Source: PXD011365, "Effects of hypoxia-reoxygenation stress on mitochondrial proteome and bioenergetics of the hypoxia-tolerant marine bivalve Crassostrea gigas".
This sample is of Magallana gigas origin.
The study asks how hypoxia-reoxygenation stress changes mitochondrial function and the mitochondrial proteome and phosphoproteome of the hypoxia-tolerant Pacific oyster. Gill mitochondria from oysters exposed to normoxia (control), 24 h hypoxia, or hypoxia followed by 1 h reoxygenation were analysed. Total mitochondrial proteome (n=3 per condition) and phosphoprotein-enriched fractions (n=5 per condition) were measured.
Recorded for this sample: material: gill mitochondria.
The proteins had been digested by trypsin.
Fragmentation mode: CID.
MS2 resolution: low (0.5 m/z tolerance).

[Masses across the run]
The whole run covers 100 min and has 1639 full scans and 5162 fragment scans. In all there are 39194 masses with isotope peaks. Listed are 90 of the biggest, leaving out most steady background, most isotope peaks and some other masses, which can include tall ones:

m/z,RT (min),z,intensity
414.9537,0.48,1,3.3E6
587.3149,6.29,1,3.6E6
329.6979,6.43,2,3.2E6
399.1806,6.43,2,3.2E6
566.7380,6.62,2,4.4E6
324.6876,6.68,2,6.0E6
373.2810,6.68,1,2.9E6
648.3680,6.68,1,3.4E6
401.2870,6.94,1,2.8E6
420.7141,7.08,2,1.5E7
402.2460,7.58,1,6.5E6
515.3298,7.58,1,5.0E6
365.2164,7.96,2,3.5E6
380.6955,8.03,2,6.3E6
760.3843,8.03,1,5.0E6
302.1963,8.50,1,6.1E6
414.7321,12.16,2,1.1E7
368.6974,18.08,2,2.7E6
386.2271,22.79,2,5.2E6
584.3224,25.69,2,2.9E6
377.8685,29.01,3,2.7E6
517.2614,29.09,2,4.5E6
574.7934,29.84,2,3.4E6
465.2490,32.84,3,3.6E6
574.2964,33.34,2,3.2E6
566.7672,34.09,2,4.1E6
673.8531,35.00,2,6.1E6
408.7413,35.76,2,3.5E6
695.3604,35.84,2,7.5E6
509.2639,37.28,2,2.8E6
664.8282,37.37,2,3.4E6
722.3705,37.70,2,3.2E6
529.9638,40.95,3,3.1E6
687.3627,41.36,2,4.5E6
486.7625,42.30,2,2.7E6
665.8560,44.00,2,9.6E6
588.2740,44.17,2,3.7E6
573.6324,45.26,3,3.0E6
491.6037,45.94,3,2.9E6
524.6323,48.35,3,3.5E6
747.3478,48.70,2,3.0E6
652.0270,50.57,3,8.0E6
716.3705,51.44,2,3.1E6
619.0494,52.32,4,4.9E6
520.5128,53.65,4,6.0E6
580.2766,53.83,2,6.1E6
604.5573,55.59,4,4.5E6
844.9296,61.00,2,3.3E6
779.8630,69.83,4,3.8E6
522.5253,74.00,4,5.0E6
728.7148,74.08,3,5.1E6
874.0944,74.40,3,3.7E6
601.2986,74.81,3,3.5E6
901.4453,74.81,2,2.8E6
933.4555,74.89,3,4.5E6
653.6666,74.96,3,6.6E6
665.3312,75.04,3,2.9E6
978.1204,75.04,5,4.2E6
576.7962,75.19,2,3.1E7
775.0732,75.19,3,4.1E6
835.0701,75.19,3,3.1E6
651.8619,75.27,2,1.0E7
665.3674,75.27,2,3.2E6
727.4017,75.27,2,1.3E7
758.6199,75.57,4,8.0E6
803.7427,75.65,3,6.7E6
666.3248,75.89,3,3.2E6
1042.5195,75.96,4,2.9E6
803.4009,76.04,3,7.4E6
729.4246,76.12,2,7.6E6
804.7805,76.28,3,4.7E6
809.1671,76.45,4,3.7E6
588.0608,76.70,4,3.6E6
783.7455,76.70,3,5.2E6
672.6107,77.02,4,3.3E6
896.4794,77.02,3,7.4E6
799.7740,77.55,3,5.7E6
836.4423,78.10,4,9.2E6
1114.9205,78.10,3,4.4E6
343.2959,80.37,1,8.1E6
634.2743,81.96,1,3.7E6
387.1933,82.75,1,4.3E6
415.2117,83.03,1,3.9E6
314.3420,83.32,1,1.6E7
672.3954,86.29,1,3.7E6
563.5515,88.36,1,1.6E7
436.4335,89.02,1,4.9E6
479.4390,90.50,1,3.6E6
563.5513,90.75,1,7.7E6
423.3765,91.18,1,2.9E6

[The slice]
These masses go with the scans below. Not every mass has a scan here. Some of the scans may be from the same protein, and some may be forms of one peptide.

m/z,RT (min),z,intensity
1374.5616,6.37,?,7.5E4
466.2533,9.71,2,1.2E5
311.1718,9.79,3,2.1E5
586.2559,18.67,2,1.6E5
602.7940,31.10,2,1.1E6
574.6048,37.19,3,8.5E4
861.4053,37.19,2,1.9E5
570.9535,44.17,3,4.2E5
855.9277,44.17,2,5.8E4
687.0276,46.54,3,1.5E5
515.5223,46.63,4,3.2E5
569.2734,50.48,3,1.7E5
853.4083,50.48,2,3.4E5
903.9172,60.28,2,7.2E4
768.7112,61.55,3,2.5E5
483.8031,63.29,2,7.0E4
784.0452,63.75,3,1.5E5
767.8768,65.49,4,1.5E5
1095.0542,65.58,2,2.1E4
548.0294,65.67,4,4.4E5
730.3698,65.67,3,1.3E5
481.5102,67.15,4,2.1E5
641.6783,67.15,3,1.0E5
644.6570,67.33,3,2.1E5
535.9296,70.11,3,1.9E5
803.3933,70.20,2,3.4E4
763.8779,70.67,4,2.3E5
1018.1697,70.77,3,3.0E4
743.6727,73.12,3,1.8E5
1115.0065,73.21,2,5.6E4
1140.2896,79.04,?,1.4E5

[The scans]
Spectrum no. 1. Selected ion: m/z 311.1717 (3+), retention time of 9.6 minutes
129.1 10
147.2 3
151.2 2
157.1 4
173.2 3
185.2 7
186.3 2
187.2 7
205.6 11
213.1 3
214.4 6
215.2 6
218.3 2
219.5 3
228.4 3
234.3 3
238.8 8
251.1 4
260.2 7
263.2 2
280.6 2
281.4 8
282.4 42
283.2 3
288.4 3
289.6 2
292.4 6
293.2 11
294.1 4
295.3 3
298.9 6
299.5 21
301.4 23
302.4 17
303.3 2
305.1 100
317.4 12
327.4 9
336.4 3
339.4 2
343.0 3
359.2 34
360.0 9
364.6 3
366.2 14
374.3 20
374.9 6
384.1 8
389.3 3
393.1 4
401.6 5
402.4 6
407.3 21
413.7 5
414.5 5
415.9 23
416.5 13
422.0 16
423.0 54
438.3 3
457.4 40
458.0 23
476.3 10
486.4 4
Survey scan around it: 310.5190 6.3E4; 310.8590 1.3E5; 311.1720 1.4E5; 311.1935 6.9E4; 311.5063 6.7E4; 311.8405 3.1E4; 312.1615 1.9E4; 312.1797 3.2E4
Leading candidate: SPNFGKPGK (almost certain)
Source protein: Myosin heavy chain, striated muscle (CGI_10025109, K1QRU8, Magallana gigas)
Peak assignments:
ion	m/z
y1-H2O	129.1
y1	147.2
b2	185.2
y8³⁺	282.4
y3	301.4
y6²⁺	317.4
y7²⁺	374.3
y8²⁺	423.0
y5	486.4

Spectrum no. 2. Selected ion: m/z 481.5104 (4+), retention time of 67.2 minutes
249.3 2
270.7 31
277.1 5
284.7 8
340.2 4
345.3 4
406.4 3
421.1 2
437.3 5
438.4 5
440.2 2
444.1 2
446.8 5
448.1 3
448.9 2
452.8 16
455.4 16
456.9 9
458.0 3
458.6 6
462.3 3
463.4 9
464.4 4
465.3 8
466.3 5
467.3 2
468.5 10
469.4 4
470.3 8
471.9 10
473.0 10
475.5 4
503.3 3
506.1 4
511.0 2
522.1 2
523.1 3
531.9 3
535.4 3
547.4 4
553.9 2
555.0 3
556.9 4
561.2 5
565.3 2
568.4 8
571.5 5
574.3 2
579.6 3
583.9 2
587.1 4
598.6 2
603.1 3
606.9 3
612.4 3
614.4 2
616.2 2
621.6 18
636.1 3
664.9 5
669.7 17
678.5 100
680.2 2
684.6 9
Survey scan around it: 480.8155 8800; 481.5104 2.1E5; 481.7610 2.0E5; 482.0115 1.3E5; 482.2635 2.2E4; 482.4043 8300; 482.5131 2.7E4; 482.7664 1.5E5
Leading candidate: NKDPINETVVELLSHSK (almost certain)
Source protein: Myosin heavy chain, striated muscle (CGI_10025109, K1QRU8, Magallana gigas)
Peak assignments:
ion	m/z
y12³⁺	452.8
b4	455.4
y8²⁺ or b8²⁺	456.9
b5	568.4
y5	571.5
y11²⁺	621.6
y12-H2O²⁺	669.7
y12²⁺	678.5
y6	684.6

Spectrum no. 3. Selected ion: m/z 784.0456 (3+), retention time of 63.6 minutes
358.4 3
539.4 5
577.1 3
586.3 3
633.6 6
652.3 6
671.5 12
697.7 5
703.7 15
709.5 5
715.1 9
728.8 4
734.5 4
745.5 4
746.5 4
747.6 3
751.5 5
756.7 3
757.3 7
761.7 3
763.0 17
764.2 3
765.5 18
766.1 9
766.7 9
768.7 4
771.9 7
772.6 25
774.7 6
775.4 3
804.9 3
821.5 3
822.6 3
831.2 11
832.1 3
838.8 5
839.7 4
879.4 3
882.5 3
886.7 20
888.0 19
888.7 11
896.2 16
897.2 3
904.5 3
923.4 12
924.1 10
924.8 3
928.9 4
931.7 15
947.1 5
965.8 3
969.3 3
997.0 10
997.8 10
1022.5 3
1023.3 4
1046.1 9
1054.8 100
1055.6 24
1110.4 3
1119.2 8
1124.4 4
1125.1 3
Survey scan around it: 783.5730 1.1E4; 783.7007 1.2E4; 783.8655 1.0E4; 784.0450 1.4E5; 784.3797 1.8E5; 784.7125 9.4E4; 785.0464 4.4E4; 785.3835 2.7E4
Leading candidate: IEDM[+15.9949]ANMTYLNEASVLHNLR (highly likely); alternatively IEDMANM[+15.9949]TYLNEASVLHNLR (less likely)
These differ only in where the modification sits.
Source protein: Myosin heavy chain, striated muscle (CGI_10025109, K1QRU8, Magallana gigas)
Peak assignments (top candidate):
ion	m/z
y4	539.4
y5	652.3
y18³⁺	703.7
y12²⁺	715.1
y6	751.5
y13²⁺	765.5
y14²⁺	831.2
y15²⁺	888.0
y16²⁺	923.4
y17²⁺	997.0
y18²⁺	1054.8
y19²⁺	1119.2

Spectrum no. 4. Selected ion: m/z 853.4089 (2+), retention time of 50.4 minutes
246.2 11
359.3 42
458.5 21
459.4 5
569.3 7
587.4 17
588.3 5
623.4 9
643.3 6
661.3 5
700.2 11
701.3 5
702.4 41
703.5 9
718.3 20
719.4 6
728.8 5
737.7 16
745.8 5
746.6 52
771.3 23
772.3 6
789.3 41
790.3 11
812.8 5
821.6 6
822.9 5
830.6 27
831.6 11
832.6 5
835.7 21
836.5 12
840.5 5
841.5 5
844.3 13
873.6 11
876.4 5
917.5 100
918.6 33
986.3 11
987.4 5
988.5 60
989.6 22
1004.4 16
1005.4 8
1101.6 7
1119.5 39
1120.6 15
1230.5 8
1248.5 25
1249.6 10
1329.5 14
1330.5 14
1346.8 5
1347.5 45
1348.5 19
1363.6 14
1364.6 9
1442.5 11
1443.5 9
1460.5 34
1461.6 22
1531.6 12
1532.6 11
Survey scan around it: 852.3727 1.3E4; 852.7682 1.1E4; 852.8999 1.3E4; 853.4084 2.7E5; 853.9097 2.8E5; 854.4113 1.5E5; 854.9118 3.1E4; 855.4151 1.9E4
Leading candidate: TLQDEMASQDEVIAR (almost certain)
Source protein: Myosin heavy chain, striated muscle (CGI_10025109, K1QRU8, Magallana gigas)
Peak assignments:
ion	m/z
y2	246.2
y3	359.3
y4	458.5
b5-H2O	569.3
y5 or b5	587.4
b6-H2O	700.2
y6	702.4
y6 iso1	703.5
b6	718.3
b6 iso1	719.4
y13²⁺	746.6
b7-H2O	771.3
b7	789.3
b7 iso1	790.3
y7	830.6
y7 iso1	831.6
precursor-H2O²⁺	844.3
b8	876.4
y8	917.5
y8 iso1	918.6
b9-H2O	986.3
y9	988.5
y9 iso1	989.6
b9	1004.4
b9 iso1	1005.4
y10	1119.5
y10 iso1	1120.6
b11 or y11	1248.5
b12-H2O	1329.5
b12-H2O iso1	1330.5
b12	1347.5
b12 iso1	1348.5
y12	1363.6
y12 iso1	1364.6
b13-H2O	1442.5
b13-H2O iso1	1443.5
b13	1460.5
b13 iso1	1461.6
b14	1531.6
b14 iso1	1532.6

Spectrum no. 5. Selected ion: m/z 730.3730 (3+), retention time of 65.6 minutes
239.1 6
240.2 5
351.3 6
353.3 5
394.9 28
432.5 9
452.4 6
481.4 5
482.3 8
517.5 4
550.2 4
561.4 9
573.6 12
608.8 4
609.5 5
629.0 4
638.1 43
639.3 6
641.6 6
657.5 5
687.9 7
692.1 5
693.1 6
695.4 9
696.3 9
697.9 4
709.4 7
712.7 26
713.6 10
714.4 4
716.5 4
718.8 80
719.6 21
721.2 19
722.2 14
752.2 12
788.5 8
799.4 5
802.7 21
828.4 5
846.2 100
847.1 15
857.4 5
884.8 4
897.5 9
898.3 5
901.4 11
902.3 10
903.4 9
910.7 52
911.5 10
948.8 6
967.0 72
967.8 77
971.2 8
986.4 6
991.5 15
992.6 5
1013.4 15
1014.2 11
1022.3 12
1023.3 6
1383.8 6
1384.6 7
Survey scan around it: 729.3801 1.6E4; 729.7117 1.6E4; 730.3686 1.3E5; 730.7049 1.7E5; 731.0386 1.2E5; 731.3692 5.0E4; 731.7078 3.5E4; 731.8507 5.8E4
Leading candidate: QKLESTLDELEDNLEREK (almost certain)
Source protein: Myosin heavy chain, striated muscle (CGI_10025109, K1QRU8, Magallana gigas)
Peak assignments:
ion	m/z
b2-H2O	239.1
b3-NH3	353.3
y6²⁺	394.9
y3	432.5
y7²⁺	452.4
b4-H2O	481.4
b4-NH3	482.3
y4	561.4
y9²⁺	573.6
y10-H2O²⁺	629.0
y10²⁺	638.1
y17³⁺	687.9
y11²⁺	695.4
y12²⁺	752.2
y6	788.5
y13²⁺	802.7
y14²⁺	846.2
b8-H2O	897.5
b8-H2O iso1	898.3
y15-H2O²⁺	901.4
y15²⁺	910.7
y16²⁺	967.0
b17-H2O²⁺ or b17-NH3²⁺	1013.4
b17²⁺ or y17-H2O²⁺	1022.3
b12-H2O	1383.8
b12-NH3	1384.6

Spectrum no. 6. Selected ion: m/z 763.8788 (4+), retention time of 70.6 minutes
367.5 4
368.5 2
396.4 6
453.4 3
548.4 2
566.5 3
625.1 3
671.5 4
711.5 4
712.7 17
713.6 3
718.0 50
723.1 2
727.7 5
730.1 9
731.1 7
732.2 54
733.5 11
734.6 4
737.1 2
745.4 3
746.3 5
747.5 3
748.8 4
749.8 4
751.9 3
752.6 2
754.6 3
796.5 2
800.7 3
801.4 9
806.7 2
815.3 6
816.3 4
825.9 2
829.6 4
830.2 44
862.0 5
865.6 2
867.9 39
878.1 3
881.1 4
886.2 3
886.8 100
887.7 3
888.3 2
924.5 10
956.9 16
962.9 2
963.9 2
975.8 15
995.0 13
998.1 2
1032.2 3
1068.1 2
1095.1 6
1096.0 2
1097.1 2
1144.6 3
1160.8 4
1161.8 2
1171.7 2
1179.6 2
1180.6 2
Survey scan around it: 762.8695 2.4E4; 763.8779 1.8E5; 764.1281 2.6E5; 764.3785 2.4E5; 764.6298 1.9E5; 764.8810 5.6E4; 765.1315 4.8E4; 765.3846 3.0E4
Leading candidate: AGGPLGLSIVGGSDHSSHPFGMEEPGVFVSK (almost certain)
Source protein: Protein lap4 (CGI_10025025, K1QIL3, Magallana gigas)
Peak assignments:
ion	m/z
b5	396.4
b6	453.4
b7-H2O	548.4
b7	566.5
y13²⁺	712.7
y21³⁺	730.1
y7	733.5
y7 iso1	734.6
y24³⁺	830.2
b10	865.6
y16²⁺ or y25³⁺	867.9
y26³⁺	886.8
y27³⁺	924.5
y28³⁺ or b21-H2O²⁺	956.9
y29³⁺	975.8
b24²⁺	1160.8
y11	1179.6
y11 iso1	1180.6

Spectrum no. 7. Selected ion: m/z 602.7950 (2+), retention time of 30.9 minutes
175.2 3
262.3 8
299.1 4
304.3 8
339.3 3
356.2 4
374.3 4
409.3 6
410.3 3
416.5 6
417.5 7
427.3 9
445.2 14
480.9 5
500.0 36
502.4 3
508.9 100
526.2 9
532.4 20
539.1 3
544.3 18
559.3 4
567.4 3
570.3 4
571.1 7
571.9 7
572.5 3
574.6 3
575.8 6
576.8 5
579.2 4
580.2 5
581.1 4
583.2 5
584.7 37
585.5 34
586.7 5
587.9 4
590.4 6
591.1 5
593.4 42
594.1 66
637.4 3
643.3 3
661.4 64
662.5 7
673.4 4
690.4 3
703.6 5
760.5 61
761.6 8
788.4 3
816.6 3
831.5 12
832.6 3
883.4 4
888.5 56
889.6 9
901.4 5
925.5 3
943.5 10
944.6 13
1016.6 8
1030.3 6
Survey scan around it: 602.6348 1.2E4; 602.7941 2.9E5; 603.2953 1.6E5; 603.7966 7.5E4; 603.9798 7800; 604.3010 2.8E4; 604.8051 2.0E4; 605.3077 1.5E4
Leading candidate: STQGAVEDLER (almost certain)
Source protein: Myosin heavy chain, striated muscle (CGI_10025109, K1QRU8, Magallana gigas)
Peak assignments:
ion	m/z
y1	175.2
b3-H2O	299.1
y2	304.3
b4-H2O	356.2
b4	374.3
b5-H2O	427.3
b5	445.2
y9-H2O²⁺	500.0
y9²⁺	508.9
b6-H2O	526.2
y4	532.4
b6	544.3
y10²⁺	559.3
precursor-H2O²⁺	594.1
y5-H2O	643.3
y5	661.4
y5 iso1	662.5
b7	673.4
y6	760.5
y6 iso1	761.6
b8	788.4
y7	831.5
y7 iso1	832.6
y8	888.5
y8 iso1	889.6
y9	1016.6

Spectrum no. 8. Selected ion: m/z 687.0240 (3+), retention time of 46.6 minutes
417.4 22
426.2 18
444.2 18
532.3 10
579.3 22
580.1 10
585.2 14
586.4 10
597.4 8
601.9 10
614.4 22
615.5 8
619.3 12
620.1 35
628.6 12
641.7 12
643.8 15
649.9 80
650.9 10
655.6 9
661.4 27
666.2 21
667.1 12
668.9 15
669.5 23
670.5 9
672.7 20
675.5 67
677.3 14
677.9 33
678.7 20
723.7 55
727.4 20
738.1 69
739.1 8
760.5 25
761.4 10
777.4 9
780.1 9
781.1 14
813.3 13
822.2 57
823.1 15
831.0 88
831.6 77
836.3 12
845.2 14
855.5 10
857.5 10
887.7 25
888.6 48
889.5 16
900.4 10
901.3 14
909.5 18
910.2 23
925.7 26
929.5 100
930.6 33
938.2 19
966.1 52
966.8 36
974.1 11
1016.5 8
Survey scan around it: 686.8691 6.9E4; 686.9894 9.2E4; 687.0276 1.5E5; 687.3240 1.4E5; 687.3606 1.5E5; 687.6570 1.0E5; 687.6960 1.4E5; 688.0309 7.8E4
Against scan 7, this peptide measures about 854.47 Da heavier. The peaks in common include scan 7's y4, y5, y6, y7, y8 and y9.
Leading candidate: KLEQDLKSTQGAVEDLER (highly likely)
Source protein: Myosin heavy chain, striated muscle (CGI_10025109, K1QRU8, Magallana gigas)
Peak assignments:
ion	m/z
y3	417.4
y4	532.3
b5-NH3	597.4
b5	614.4
b5 iso1	615.5
y5	661.4
y13²⁺	723.7
y6	760.5
y6 iso1	761.4
y14²⁺	781.1
b15²⁺	822.2
y7	831.6
y15²⁺	845.2
b7	855.5
y8	888.6
y8 iso1	889.5
y16²⁺	909.5
y17²⁺	966.1
y9	1016.5

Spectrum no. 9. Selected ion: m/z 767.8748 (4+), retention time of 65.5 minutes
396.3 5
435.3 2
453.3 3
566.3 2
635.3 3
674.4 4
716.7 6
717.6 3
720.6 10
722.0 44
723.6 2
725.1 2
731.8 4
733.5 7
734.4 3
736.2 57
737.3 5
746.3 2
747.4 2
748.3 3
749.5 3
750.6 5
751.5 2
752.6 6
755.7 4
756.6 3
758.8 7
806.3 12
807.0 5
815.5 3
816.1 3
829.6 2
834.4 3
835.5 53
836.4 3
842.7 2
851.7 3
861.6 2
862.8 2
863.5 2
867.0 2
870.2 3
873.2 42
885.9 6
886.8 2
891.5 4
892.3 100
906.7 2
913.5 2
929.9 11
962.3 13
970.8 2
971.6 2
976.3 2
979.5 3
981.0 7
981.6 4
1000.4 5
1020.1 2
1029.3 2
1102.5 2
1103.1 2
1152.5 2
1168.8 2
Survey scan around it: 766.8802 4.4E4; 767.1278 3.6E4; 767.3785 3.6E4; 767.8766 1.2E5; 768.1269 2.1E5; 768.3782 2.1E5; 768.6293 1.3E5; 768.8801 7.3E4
Compared with scan 6, this peptide measures about 15.98 Da heavier. Shared peaks include scan 6's b5, b6, b7 and y7. Moved by the same mass, divided by the ion's charge: scan 6's b24²⁺ to 1168.8, y13²⁺ to 720.6, y24³⁺ to 835.5, y26³⁺ to 892.3, y27³⁺ to 929.9.
Leading candidate: AGGPLGLSIVGGSDHSSHPFGM[+15.9949]EEPGVFVSK (almost certain)
Source protein: Protein lap4 (CGI_10025025, K1QIL3, Magallana gigas)
Peak assignments:
ion	m/z
b5	396.3
b6	453.3
b7	566.3
b8-H2O	635.3
y13²⁺	720.6
y7	733.5
y7 iso1	734.4
y23³⁺ or b18-H2O²⁺	806.3
b18²⁺	815.5
y24³⁺	835.5
y25³⁺	873.2
y26³⁺	892.3
y27³⁺	929.9
y28³⁺	962.3
b12	979.5
b24²⁺	1168.8

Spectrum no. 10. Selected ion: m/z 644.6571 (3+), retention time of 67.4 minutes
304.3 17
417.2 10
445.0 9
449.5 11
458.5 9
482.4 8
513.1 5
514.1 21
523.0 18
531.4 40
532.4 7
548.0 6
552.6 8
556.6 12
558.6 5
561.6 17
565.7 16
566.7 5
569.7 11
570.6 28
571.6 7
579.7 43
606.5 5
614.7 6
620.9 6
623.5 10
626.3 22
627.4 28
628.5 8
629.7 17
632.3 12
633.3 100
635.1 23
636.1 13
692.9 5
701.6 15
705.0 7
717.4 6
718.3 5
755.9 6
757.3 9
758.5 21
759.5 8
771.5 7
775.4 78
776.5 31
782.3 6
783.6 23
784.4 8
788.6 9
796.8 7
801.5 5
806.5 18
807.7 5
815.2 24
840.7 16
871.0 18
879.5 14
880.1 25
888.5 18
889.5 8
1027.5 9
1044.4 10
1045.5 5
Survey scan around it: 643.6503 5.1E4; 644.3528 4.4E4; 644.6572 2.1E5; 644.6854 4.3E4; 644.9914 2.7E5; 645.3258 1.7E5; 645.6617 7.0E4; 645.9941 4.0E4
Relative to scan 5, this peptide measures about 257.15 Da lighter. Moved by the same mass, divided by the ion's charge: that scan's y4 to 304.3 (y2 here), y6 to 531.4 (y4 here), y9²⁺ to 445.0 (y7²⁺ here), y12²⁺ to 623.5 (y10²⁺ here), y14²⁺ to 717.4 (y12²⁺ here).
Leading candidate: QKLESTLDELEDNLER (almost certain)
Source protein: Myosin heavy chain, striated muscle (CGI_10025109, K1QRU8, Magallana gigas)
Peak assignments:
ion	m/z
y2	304.3
y3	417.2
y7²⁺	445.0
b8-H2O²⁺	449.5
b8²⁺	458.5
b4-NH3	482.4
b9²⁺	523.0
y4	531.4
y4 iso1	532.4
b10²⁺	579.7
y10²⁺	623.5
b11-H2O²⁺	635.1
b12²⁺	701.6
y12²⁺	717.4
y6-H2O	757.3
y6	775.4
y6 iso1	776.5
b14²⁺	815.2
b15²⁺	879.5
y7	888.5
y7 iso1	889.5
b9	1044.4
b9 iso1	1045.5

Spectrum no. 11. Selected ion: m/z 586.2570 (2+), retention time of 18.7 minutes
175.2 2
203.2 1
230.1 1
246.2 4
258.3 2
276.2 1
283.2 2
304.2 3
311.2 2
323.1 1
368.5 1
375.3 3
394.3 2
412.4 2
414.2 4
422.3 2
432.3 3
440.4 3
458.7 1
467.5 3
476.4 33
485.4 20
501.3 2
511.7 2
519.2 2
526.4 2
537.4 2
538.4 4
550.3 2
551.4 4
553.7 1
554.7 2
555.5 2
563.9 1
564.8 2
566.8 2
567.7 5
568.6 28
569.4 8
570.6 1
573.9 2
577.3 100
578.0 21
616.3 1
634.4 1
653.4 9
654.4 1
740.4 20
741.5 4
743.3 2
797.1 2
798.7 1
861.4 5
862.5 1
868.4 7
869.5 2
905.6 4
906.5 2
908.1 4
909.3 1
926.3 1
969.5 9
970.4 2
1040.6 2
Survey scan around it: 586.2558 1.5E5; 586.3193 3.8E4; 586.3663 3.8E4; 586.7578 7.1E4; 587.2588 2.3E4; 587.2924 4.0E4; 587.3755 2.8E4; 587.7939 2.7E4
Leading candidate: MATQSDYEAR (almost certain)
Source protein: Receptor ligand binding region domain-containing protein (A0A8W8KBL8, Magallana gigas)
Peak assignments:
ion	m/z
y2	246.2
b3	304.2
y3	375.3
b4-H2O	414.2
b4	432.3
y8-H2O²⁺	476.4
y8²⁺	485.4
b5	519.2
y4	538.4
precursor-H2O²⁺	577.3
y5	653.4
y5 iso1	654.4
y6	740.4
y6 iso1	741.5
y7	868.4
y7 iso1	869.5
y8	969.5
y8 iso1	970.4
y9	1040.6

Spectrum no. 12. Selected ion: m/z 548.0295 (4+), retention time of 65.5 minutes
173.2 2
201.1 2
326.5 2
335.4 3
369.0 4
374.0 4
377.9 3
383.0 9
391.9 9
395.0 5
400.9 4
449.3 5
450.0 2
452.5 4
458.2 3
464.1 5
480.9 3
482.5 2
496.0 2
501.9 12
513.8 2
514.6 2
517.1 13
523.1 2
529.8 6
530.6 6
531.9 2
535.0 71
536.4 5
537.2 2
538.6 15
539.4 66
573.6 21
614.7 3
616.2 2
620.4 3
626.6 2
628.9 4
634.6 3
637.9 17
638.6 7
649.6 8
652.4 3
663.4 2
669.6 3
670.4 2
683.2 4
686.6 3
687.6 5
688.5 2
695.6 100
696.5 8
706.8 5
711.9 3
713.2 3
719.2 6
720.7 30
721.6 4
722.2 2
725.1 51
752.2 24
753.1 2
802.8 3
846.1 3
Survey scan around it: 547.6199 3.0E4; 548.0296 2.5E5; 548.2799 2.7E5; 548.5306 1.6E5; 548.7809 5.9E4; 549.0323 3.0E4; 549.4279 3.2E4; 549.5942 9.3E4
Same neutral mass as scan 5, in a different charge state and at about the same time. Shared peaks include that scan's y9²⁺, y10²⁺, y11²⁺ and y12²⁺.
Leading candidate: QKLESTLDELEDNLEREK (almost certain)
Source protein: Myosin heavy chain, striated muscle (CGI_10025109, K1QRU8, Magallana gigas)
Peak assignments:
ion	m/z
y9³⁺	383.0
b7-H2O²⁺	391.9
y12³⁺	501.9
y8²⁺	517.1
y9²⁺	573.6
y10²⁺	637.9
y11²⁺	695.6
y12²⁺	752.2

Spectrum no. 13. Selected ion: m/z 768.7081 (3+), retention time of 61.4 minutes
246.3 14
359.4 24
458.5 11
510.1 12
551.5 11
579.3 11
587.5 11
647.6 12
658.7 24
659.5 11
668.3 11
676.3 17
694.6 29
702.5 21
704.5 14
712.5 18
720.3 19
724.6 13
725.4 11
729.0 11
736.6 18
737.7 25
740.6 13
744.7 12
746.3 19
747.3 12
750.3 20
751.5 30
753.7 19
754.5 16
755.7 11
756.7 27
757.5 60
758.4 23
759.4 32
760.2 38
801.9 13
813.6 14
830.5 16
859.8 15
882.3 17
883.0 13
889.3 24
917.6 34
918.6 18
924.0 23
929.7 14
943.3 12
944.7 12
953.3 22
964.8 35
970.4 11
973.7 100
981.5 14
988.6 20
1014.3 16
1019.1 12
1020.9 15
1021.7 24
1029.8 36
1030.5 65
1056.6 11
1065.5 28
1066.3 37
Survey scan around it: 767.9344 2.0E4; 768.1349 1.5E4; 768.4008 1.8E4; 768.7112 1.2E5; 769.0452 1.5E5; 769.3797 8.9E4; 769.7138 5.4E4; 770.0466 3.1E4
Against scan 4, the neutral mass is about 598.30 Da heavier. The peaks in common include that scan's y2, y3, y4, y6, y7, y8 and y9.
Leading candidate: DNQIKTLQDEMASQDEVIAR (almost certain)
Source protein: Myosin heavy chain, striated muscle (CGI_10025109, K1QRU8, Magallana gigas)
Peak assignments:
ion	m/z
y2	246.3
y3	359.4
y4	458.5
y5	587.5
b12²⁺	694.6
y6	702.5
b14²⁺	801.9
b7	813.6
y7	830.5
b15²⁺	859.8
y8	917.6
y8 iso1	918.6
b16²⁺	924.0
b17-H2O²⁺	964.8
b17²⁺	973.7
y9	988.6
b9	1056.6
b19²⁺	1065.5

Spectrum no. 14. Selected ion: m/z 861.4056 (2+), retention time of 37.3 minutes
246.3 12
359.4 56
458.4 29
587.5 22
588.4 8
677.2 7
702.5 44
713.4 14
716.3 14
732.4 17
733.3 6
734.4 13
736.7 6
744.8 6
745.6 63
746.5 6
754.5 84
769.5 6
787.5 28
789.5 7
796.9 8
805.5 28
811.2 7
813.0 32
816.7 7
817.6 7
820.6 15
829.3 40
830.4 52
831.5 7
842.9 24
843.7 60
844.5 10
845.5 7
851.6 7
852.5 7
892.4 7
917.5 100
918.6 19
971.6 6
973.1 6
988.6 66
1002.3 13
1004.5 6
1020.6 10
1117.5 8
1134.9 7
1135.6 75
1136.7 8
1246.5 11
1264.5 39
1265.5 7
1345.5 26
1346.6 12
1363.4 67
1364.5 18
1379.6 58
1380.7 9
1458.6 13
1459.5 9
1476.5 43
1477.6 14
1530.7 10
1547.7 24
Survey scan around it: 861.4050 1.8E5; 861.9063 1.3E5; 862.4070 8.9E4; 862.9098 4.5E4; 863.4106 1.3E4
Compared with scan 4, the neutral mass is about 15.99 Da heavier. Shared peaks include that scan's y2, y3, y4, y6, y7, y8 and y9. Shifted by that mass: that scan's b6 to 734.4, b7 to 805.5, b8 to 892.4, b9 to 1020.6, b12 to 1363.4.
Leading candidate: TLQDEM[+15.9949]ASQDEVIAR (almost certain)
Source protein: Myosin heavy chain, striated muscle (CGI_10025109, K1QRU8, Magallana gigas)
Peak assignments:
ion	m/z
y2	246.3
y3	359.4
y4	458.4
y5 or b5	587.5
y6	702.5
b6-H2O	716.3
b6	734.4
y13²⁺	754.5
b7-H2O	787.5
b7	805.5
y14²⁺	811.2
y7	830.4
y7 iso1	831.5
precursor-H2O²⁺	852.5
b8	892.4
y8	917.5
y8 iso1	918.6
y9-NH3	971.6
y9	988.6
b9-H2O	1002.3
b9	1020.6
y10	1135.6
y10 iso1	1136.7
b11-H2O or y11-H2O	1246.5
y11 or b11	1264.5
b12-H2O	1345.5
b12	1363.4
b12 iso1	1364.5
y12	1379.6
y12 iso1	1380.7
b13-H2O	1458.6
b13-H2O iso1	1459.5
b13	1476.5
b13 iso1	1477.6
b14-NH3	1530.7
b14	1547.7

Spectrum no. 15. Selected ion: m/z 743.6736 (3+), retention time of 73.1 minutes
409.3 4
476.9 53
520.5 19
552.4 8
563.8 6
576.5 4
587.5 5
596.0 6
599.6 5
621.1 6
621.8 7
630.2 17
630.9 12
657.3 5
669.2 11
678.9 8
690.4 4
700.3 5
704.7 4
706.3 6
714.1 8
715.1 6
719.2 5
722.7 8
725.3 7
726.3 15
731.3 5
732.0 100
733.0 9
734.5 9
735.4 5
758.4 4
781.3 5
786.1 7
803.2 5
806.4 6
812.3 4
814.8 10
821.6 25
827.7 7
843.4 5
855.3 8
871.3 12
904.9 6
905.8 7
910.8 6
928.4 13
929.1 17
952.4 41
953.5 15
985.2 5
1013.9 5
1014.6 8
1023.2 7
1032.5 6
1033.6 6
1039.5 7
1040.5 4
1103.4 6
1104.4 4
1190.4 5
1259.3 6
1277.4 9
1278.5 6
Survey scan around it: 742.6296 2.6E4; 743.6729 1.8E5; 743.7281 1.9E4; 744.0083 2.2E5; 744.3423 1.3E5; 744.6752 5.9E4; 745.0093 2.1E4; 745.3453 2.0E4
Leading candidate: ALDFENLNDASSPGEFLM[+15.9949]DK (almost certain)
Source protein: Uncharacterized protein (A0A8W8NUY3, Magallana gigas)
Peak assignments:
ion	m/z
y3	409.3
y8²⁺	476.9
y9²⁺	520.5
b10²⁺	552.4
y10²⁺	563.8
b12-H2O²⁺	630.2
y5	669.2
b13-H2O²⁺	678.9
b6	690.4
b7	803.2
y7	855.3
y8	952.4
y8 iso1	953.5
b9	1032.5
y9	1039.5
y9 iso1	1040.5
b10	1103.4
b10 iso1	1104.4
b11	1190.4
b12	1277.4
b12 iso1	1278.5

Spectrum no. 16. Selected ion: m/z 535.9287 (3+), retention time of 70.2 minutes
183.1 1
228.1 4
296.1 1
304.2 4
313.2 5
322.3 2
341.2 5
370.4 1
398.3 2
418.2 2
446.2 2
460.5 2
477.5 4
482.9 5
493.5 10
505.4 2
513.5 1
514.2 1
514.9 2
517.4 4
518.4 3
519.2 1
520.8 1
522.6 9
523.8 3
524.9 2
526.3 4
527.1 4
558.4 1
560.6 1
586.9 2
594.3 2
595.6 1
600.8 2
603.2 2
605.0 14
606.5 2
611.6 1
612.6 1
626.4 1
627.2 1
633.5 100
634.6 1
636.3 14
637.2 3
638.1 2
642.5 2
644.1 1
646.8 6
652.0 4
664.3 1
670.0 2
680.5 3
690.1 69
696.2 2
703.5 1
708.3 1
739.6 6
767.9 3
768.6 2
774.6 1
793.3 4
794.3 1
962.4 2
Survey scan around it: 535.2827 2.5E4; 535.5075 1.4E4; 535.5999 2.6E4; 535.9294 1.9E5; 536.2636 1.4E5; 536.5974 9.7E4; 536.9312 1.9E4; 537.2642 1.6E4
Leading candidate: AGVLGMLEEMRDER (almost certain)
Source protein: Myosin heavy chain, striated muscle (CGI_10025109, K1QRU8, Magallana gigas)
Peak assignments:
ion	m/z
b3	228.1
y2	304.2
b4	341.2
y7²⁺	482.9
y12³⁺	493.5
b11²⁺	594.3
y9²⁺	605.0
y10²⁺	633.5
b7	642.5
b12²⁺	652.0
y11²⁺	690.1
y12²⁺	739.6
y13²⁺	767.9

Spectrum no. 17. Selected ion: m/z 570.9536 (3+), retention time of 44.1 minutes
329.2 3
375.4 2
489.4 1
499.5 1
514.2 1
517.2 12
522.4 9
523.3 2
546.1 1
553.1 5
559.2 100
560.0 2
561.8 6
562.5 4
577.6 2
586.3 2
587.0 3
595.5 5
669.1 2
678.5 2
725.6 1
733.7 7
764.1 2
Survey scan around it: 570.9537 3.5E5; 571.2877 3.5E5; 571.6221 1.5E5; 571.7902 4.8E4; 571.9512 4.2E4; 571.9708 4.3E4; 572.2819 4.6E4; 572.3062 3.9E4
Leading candidate: GSTPFKGNDEGVFISR (highly likely)
Source protein: Protein lap4 (CGI_10025025, K1QIL3, Magallana gigas)
Peak assignments:
ion	m/z
b10²⁺ or y14-H2O³⁺	517.2
y4	522.4
y4 iso1	523.3
b12-H2O²⁺	586.3
b12²⁺	595.5
b13²⁺	669.1
y13²⁺	733.7

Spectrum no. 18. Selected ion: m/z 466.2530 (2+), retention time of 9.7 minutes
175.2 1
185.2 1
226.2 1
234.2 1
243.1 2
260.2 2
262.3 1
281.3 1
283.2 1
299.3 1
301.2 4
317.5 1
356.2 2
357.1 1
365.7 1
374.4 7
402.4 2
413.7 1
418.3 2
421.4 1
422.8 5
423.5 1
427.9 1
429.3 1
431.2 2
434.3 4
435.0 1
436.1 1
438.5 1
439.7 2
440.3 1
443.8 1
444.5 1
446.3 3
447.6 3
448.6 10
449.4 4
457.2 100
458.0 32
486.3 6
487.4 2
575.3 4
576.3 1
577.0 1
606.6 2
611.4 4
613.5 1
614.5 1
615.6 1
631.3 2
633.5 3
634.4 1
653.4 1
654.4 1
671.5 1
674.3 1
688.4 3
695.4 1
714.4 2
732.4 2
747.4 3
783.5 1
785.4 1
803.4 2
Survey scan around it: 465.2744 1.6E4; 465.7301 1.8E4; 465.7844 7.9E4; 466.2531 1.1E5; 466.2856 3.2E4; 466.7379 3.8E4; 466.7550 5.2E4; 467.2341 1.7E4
Same neutral mass as scan 1, at another charge and at about the same time. Recurring here: scan 1's y3, y7²⁺ and y8²⁺.
Leading candidate: SPNFGKPGK (almost certain)
Source protein: Myosin heavy chain, striated muscle (CGI_10025109, K1QRU8, Magallana gigas)
Peak assignments:
ion	m/z
y3	301.2
y7²⁺	374.4
y8²⁺	422.8
b4	446.3
precursor-H2O²⁺	457.2
y6	633.5
y6 iso1	634.4
y7	747.4

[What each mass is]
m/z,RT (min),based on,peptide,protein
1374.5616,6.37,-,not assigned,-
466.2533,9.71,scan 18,SPNFGKPGK,"Myosin heavy chain, striated muscle (K1QRU8)"
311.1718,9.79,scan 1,SPNFGKPGK,"Myosin heavy chain, striated muscle (K1QRU8)"
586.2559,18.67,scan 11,MATQSDYEAR,Receptor ligand binding region domain-containing protein (A0A8W8KBL8)
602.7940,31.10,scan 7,STQGAVEDLER,"Myosin heavy chain, striated muscle (K1QRU8)"
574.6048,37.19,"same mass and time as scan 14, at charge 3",TLQDEM[+15.9949]ASQDEVIAR,"Myosin heavy chain, striated muscle (K1QRU8)"
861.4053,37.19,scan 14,TLQDEM[+15.9949]ASQDEVIAR,"Myosin heavy chain, striated muscle (K1QRU8)"
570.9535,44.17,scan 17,GSTPFKGNDEGVFISR,Protein lap4 (K1QIL3)
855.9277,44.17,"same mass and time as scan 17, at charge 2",GSTPFKGNDEGVFISR,Protein lap4 (K1QIL3)
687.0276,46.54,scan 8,KLEQDLKSTQGAVEDLER,"Myosin heavy chain, striated muscle (K1QRU8)"
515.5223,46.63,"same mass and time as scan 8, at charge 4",KLEQDLKSTQGAVEDLER,"Myosin heavy chain, striated muscle (K1QRU8)"
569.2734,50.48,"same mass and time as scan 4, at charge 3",TLQDEMASQDEVIAR,"Myosin heavy chain, striated muscle (K1QRU8)"
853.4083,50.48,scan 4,TLQDEMASQDEVIAR,"Myosin heavy chain, striated muscle (K1QRU8)"
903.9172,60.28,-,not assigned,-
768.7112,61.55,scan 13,DNQIKTLQDEMASQDEVIAR,"Myosin heavy chain, striated muscle (K1QRU8)"
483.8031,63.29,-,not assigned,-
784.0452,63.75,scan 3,IEDM[+15.9949]ANMTYLNEASVLHNLR (site uncertain),"Myosin heavy chain, striated muscle (K1QRU8)"
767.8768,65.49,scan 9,AGGPLGLSIVGGSDHSSHPFGM[+15.9949]EEPGVFVSK,Protein lap4 (K1QIL3)
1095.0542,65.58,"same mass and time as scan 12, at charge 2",QKLESTLDELEDNLEREK,"Myosin heavy chain, striated muscle (K1QRU8)"
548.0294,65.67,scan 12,QKLESTLDELEDNLEREK,"Myosin heavy chain, striated muscle (K1QRU8)"
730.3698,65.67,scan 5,QKLESTLDELEDNLEREK,"Myosin heavy chain, striated muscle (K1QRU8)"
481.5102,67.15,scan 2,NKDPINETVVELLSHSK,"Myosin heavy chain, striated muscle (K1QRU8)"
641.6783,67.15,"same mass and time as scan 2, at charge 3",NKDPINETVVELLSHSK,"Myosin heavy chain, striated muscle (K1QRU8)"
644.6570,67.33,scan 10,QKLESTLDELEDNLER,"Myosin heavy chain, striated muscle (K1QRU8)"
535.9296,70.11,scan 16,AGVLGMLEEMRDER,"Myosin heavy chain, striated muscle (K1QRU8)"
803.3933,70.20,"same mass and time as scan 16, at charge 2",AGVLGMLEEMRDER,"Myosin heavy chain, striated muscle (K1QRU8)"
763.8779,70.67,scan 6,AGGPLGLSIVGGSDHSSHPFGMEEPGVFVSK,Protein lap4 (K1QIL3)
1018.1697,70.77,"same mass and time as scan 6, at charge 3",AGGPLGLSIVGGSDHSSHPFGMEEPGVFVSK,Protein lap4 (K1QIL3)
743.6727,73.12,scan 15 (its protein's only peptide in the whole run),ALDFENLNDASSPGEFLM[+15.9949]DK,Uncharacterized protein (A0A8W8NUY3) (rests on one peptide)
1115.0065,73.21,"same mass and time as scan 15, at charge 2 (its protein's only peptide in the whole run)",ALDFENLNDASSPGEFLM[+15.9949]DK,Uncharacterized protein (A0A8W8NUY3) (rests on one peptide)
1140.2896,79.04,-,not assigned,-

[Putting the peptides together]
- Scans 1, 2, 3, 4, 5, 7, 8, 10, 12, 13, 14, 16 and 18: 10 peptides of Myosin heavy chain, striated muscle (CGI_10025109, K1QRU8, Magallana gigas). These scans cover residues 89-108, 636-644, 675-691, 842-855, 1047-1066, 1100-1117 and 1129-1146 of its 1206 residues.
- Scans 6, 9 and 17: 2 peptides of Protein lap4 (CGI_10025025, K1QIL3, Magallana gigas). These scans cover residues 786-801 and 1207-1237 of its 1780 residues.